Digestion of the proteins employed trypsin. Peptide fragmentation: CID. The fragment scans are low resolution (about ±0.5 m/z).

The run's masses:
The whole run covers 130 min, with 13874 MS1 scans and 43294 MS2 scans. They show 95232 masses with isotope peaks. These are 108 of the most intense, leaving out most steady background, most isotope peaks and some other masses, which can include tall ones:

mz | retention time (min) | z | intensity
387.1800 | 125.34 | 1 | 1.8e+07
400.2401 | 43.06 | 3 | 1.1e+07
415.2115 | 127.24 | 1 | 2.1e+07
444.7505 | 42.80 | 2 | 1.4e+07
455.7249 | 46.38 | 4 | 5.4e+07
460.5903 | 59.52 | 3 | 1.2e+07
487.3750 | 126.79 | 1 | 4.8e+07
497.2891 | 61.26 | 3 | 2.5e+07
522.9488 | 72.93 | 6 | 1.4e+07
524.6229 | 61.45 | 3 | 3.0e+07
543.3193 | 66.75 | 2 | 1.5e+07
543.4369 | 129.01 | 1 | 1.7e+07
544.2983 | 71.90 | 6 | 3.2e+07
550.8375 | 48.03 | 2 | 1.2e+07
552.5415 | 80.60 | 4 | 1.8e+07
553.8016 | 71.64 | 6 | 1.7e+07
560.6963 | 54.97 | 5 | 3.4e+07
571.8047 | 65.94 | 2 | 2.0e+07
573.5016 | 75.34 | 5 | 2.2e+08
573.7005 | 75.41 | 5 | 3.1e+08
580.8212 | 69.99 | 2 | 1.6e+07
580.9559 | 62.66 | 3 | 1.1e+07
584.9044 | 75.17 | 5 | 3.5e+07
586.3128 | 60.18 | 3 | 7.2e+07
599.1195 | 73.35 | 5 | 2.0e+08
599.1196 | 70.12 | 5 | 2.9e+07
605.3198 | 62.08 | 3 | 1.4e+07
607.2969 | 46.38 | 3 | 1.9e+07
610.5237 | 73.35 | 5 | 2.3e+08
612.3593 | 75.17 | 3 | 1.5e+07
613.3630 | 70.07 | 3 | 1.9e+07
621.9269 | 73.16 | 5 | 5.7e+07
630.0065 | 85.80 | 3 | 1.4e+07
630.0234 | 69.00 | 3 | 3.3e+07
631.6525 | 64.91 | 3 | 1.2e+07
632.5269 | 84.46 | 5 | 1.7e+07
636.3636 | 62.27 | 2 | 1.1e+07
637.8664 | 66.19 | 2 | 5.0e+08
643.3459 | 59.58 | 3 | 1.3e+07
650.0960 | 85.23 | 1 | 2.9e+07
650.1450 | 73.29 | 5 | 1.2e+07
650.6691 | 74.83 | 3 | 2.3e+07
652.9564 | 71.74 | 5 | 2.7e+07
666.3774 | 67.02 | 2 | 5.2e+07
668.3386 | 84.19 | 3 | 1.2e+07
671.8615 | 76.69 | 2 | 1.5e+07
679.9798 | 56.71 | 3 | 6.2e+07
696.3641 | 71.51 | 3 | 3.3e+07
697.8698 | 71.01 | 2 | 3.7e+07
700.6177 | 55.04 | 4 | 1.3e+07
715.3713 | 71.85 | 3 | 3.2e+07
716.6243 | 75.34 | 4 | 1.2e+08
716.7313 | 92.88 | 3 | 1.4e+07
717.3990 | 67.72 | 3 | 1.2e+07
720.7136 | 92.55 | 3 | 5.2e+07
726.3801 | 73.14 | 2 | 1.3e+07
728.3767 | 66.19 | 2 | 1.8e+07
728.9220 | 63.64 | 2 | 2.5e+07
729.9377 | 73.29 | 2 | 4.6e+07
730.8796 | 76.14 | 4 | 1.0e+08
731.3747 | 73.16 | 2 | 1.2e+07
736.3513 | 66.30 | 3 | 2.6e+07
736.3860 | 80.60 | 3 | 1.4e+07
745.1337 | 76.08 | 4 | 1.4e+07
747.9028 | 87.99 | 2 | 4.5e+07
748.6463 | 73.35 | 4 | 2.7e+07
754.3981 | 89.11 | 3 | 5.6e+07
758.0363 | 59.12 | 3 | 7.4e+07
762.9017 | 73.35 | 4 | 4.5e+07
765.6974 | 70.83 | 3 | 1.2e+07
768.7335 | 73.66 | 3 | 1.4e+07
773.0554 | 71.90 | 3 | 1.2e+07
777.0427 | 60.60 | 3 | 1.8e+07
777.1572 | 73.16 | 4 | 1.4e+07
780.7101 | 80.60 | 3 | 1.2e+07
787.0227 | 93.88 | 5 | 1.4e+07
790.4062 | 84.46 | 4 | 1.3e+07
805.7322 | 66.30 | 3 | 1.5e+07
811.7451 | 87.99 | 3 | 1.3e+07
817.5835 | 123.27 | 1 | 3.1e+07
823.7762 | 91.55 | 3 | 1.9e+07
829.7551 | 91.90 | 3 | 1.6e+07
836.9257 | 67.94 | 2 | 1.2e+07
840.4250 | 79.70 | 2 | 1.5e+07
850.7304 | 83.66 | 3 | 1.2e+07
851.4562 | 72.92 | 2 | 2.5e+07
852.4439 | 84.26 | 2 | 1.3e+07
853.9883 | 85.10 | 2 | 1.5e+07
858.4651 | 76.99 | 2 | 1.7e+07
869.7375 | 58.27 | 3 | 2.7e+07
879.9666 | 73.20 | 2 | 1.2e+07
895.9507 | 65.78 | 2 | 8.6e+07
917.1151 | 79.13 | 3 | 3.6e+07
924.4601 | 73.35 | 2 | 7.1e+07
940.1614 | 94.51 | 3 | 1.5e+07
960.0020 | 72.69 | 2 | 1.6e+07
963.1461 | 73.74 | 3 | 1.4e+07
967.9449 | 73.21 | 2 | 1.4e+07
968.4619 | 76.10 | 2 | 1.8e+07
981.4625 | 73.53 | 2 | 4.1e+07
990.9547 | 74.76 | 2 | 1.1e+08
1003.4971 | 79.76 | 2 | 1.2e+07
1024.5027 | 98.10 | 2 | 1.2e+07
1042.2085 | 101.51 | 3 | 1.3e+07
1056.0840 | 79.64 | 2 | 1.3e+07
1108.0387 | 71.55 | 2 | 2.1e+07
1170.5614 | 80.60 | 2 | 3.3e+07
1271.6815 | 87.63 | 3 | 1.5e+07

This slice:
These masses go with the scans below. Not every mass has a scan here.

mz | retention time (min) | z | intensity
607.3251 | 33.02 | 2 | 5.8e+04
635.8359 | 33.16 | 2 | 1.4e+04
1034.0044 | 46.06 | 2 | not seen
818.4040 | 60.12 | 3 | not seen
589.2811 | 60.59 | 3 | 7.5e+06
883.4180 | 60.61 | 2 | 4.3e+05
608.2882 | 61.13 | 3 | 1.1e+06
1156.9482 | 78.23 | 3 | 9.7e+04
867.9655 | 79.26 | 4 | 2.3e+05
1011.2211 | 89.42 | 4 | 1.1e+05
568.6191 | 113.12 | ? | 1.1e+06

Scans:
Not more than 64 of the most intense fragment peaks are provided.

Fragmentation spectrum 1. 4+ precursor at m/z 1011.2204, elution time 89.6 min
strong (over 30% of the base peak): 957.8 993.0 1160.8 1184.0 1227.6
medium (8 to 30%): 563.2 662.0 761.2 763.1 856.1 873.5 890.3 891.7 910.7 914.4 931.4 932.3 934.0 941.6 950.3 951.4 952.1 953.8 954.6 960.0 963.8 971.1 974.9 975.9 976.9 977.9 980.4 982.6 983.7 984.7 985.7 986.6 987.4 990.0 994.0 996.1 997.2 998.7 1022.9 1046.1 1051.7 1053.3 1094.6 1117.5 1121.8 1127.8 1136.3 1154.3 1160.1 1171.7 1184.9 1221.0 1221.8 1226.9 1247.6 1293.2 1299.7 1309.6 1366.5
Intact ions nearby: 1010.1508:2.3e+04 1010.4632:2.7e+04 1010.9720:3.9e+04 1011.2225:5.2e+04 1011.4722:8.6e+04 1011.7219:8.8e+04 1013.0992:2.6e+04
Fragment annotation:
* 1184.0 = b30^3+
* 873.5 = y8-17 or b22^3+
* 890.3 = y8
* 761.2 = y7
* 563.2 = y5
* 1309.6 = b22^2+
* 1053.3 = y9
* 1366.5 = b23^2+
* 996.1 = b17^2+
* 1247.6 = y20^2+
First choice: KQEEATALEEDSTDWEKELQQELQEYEVVAESEK via the M+1 peak
Conf.: 80%
Next best: KQ[Deamidated]EEATALEEDSTDWEKELQQELQEYEVVAESEK 5%

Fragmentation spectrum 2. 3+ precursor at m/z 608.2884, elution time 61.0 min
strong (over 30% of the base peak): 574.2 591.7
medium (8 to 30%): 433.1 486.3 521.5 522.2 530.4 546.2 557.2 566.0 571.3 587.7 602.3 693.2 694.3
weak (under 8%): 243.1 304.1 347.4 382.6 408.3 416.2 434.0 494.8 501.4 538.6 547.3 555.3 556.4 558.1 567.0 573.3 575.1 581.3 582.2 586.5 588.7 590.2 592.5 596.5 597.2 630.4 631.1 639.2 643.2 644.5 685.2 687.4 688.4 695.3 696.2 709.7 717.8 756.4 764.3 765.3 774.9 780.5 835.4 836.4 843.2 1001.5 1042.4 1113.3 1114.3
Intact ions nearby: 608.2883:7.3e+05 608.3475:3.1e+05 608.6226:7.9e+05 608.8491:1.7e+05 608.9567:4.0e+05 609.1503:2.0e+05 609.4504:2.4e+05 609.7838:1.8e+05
Fragment annotation:
* 693.2 = y5
* 521.5 = b8-18^2+ or b8-17^2+
* 557.2 = b9-17^2+ or b9-18^2+
* 566.0 = b9^2+
* 530.4 = b8^2+
* 546.2 = y4
* 602.3 = parent-18^3+
* 694.3 = y5 M+1
* 433.1 = y3
* 764.3 = y6
* 639.2 = b10^2+
* 835.4 = y7
* 494.8 = b7^2+
* 304.1 = y2
* 434.0 = y3 M+1
* 836.4 = y7 M+1
* 765.3 = y6 M+1
* 382.6 = y6^2+
* 685.2 = a5
* 547.3 = y4 M+1
First choice: [Carbamidomethyl]-QQDHFFQAAFLEER
Conf.: 60%
Next best: QQDH[Carbamidomethyl]FFQAAFLEER 10%

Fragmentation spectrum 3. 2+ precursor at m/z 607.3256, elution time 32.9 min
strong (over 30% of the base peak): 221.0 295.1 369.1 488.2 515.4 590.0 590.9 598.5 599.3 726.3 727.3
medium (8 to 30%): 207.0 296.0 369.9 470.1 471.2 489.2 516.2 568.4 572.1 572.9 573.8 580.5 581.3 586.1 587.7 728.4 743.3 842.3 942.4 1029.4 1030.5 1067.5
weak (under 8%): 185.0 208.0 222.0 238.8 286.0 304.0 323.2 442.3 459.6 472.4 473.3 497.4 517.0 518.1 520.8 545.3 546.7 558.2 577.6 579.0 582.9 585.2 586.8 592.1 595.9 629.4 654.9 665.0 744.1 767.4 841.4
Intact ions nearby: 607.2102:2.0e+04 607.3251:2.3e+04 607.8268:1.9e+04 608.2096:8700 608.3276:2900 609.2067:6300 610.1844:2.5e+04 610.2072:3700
Fragment annotation:
* 726.3 = y7
* 488.2 = b5
* 598.5 = parent-18^2+
* 515.4 = y10^2+
* 727.3 = y7 M+1
* 471.2 = y4
* 470.1 = b5-18
* 743.3 = b8
* 1029.4 = y10
* 489.2 = b5 M+1
* 1030.5 = y10 M+1
* 942.4 = y9
* 1067.5 = b11
* 585.2 = b6
* 558.2 = y5
* 472.4 = y4 M+1
* 841.4 = y8
* 185.0 = b2
* 629.4 = y6
* 744.1 = b8 M+1
First choice: ALSTDPASPNLK
Conf.: 99%

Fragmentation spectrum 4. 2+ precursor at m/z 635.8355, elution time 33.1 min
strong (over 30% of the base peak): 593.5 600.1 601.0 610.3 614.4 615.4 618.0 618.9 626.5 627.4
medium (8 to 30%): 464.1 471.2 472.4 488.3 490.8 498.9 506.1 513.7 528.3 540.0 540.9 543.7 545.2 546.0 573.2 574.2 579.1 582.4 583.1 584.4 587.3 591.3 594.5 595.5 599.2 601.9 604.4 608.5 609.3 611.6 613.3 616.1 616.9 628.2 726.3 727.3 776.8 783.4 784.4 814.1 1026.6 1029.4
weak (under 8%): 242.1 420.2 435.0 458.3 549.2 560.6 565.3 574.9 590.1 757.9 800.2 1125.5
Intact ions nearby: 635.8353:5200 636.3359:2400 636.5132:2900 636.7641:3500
Fragment annotation:
* 626.5 = parent-18^2+
* 726.3 = y7
* 545.2 = b5
* 471.2 = y4
* 1029.4 = y10
* 727.3 = y7 M+1
* 1125.5 = y11-17
* 800.2 = b8
* 242.1 = b2
First choice: [Carbamidomethyl]-ALSTDPASPNLK
Conf.: 35%

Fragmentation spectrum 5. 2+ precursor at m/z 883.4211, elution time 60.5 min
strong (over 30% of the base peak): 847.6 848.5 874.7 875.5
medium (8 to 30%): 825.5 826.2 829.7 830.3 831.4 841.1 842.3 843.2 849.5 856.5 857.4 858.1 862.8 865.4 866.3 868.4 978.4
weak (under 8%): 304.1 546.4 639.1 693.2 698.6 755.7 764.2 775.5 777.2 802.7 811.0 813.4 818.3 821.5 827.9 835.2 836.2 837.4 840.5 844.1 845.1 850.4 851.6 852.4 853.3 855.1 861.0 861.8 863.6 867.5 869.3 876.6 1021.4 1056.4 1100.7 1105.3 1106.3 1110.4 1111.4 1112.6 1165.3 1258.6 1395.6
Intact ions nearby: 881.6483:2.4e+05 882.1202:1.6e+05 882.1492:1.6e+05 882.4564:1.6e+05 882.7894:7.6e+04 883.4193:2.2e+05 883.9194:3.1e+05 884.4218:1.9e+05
Fragment annotation:
* 874.7 = parent-18^2+
* 693.2 = y5
* 1056.4 = b9-17
* 775.5 = a6
* 546.4 = y4
* 304.1 = y2
* 818.3 = y7-17
* 639.1 = b5-17
* 764.2 = y6
First choice: QQDHFFQAAFLEER
Conf.: 90%

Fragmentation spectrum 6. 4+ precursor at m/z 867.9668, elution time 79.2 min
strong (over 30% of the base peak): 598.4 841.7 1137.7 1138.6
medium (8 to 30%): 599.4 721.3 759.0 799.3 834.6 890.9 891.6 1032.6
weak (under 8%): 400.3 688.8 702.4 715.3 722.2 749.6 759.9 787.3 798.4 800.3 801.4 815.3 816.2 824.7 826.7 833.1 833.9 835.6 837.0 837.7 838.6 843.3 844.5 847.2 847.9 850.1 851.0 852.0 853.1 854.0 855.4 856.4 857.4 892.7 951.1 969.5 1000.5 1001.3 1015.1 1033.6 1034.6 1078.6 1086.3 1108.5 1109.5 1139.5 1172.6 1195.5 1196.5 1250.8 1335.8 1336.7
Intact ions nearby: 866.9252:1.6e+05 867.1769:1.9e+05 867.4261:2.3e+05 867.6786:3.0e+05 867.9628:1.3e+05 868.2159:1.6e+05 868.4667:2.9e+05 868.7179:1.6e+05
Fragment annotation:
* 841.7 = y15^2+
* 1137.7 = b21^2+
* 598.4 = y11^2+
* 890.9 = b25^3+
* 721.3 = b20^3+
* 799.3 = y7
* 759.0 = b21^3+
* 1032.6 = b19^2+
* 1195.5 = y11
* 856.4 = y8
* 800.3 = y7 M+1
* 857.4 = y8 M+1
* 1196.5 = y11 M+1
* 1250.8 = b23^2+
* 1335.8 = b25^2+
* 951.1 = b18^2+
* 969.5 = y9
* 702.4 = y6
First choice: GENLSLVVHGPGDIRLENYPIPELGPN[Deamidated]DVLLK
Conf.: 80%

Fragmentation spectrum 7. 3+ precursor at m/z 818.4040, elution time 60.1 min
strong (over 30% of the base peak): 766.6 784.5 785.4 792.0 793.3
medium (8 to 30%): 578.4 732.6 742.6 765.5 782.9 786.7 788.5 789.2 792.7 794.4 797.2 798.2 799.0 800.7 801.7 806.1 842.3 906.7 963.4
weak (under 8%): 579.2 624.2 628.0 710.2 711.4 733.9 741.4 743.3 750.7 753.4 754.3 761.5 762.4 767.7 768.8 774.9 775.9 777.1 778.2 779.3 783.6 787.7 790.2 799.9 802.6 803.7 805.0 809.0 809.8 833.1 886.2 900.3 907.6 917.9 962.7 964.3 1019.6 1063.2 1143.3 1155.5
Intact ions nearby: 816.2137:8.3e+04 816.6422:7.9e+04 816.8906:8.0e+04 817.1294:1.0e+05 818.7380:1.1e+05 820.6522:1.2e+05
Fragment annotation:
* 784.5 = y15^2+
* 578.4 = y11^2+
* 906.7 = y17^2+
* 963.4 = y18^2+
* 842.3 = y16^2+
* 1019.6 = y19^2+
* 900.3 = y8
* 1063.2 = y20^2+
* 1155.5 = y11
First choice: IGTGSLLEDPSLDPSASAGPHEFR
Conf.: 90%

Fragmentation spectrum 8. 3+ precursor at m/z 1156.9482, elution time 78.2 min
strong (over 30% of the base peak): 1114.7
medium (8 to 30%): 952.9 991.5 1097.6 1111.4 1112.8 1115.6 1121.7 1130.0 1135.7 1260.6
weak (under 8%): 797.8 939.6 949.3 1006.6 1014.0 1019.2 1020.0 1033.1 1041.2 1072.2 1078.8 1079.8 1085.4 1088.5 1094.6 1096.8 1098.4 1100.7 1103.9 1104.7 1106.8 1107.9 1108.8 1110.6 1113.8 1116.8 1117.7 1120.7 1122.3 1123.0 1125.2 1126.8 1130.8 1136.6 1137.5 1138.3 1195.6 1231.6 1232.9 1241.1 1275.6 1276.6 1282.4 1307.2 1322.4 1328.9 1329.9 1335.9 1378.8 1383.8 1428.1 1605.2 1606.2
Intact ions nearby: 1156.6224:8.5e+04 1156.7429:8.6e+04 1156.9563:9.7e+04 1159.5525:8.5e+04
Fragment annotation:
* 1097.6 = y19^2+
* 1260.6 = y23^2+
* 952.9 = y26^3+
* 1275.6 = b13
* 1276.6 = b13 M+1
* 1041.2 = y18^2+
* 1006.6 = b10
* 1195.6 = y11
* 1378.8 = y25^2+
First choice: GENLSLVVHGPGDIRLENYPIPELGPN[Deamidated]DVLLK
Conf.: 80%

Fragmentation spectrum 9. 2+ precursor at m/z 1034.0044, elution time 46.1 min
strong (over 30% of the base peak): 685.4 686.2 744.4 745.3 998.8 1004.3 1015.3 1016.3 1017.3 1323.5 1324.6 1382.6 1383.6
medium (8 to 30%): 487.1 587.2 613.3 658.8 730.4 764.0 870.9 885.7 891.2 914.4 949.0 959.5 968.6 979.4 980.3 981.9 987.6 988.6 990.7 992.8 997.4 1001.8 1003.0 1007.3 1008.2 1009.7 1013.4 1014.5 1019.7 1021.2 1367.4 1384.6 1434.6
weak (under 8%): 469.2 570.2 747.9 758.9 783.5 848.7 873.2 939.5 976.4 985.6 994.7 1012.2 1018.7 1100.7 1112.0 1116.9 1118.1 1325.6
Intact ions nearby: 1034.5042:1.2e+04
Fragment annotation: none made
First choice: none found

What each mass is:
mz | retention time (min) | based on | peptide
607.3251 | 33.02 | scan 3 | ALSTDPASPNLK
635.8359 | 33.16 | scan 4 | [Carbamidomethyl]-ALSTDPASPNLK (only a guess)
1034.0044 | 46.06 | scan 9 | not assigned
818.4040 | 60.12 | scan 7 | IGTGSLLEDPSLDPSASAGPHEFR
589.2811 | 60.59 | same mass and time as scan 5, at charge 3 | QQDHFFQAAFLEER
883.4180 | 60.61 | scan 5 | QQDHFFQAAFLEER
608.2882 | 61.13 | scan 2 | [Carbamidomethyl]-QQDHFFQAAFLEER (uncertain)
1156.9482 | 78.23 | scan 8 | GENLSLVVHGPGDIRLENYPIPELGPN[Deamidated]DVLLK (uncertain)
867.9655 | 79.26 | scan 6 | GENLSLVVHGPGDIRLENYPIPELGPN[Deamidated]DVLLK (uncertain)
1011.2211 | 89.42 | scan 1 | KQEEATALEEDSTDWEKELQQELQEYEVVAESEK via the M+1 peak (uncertain)
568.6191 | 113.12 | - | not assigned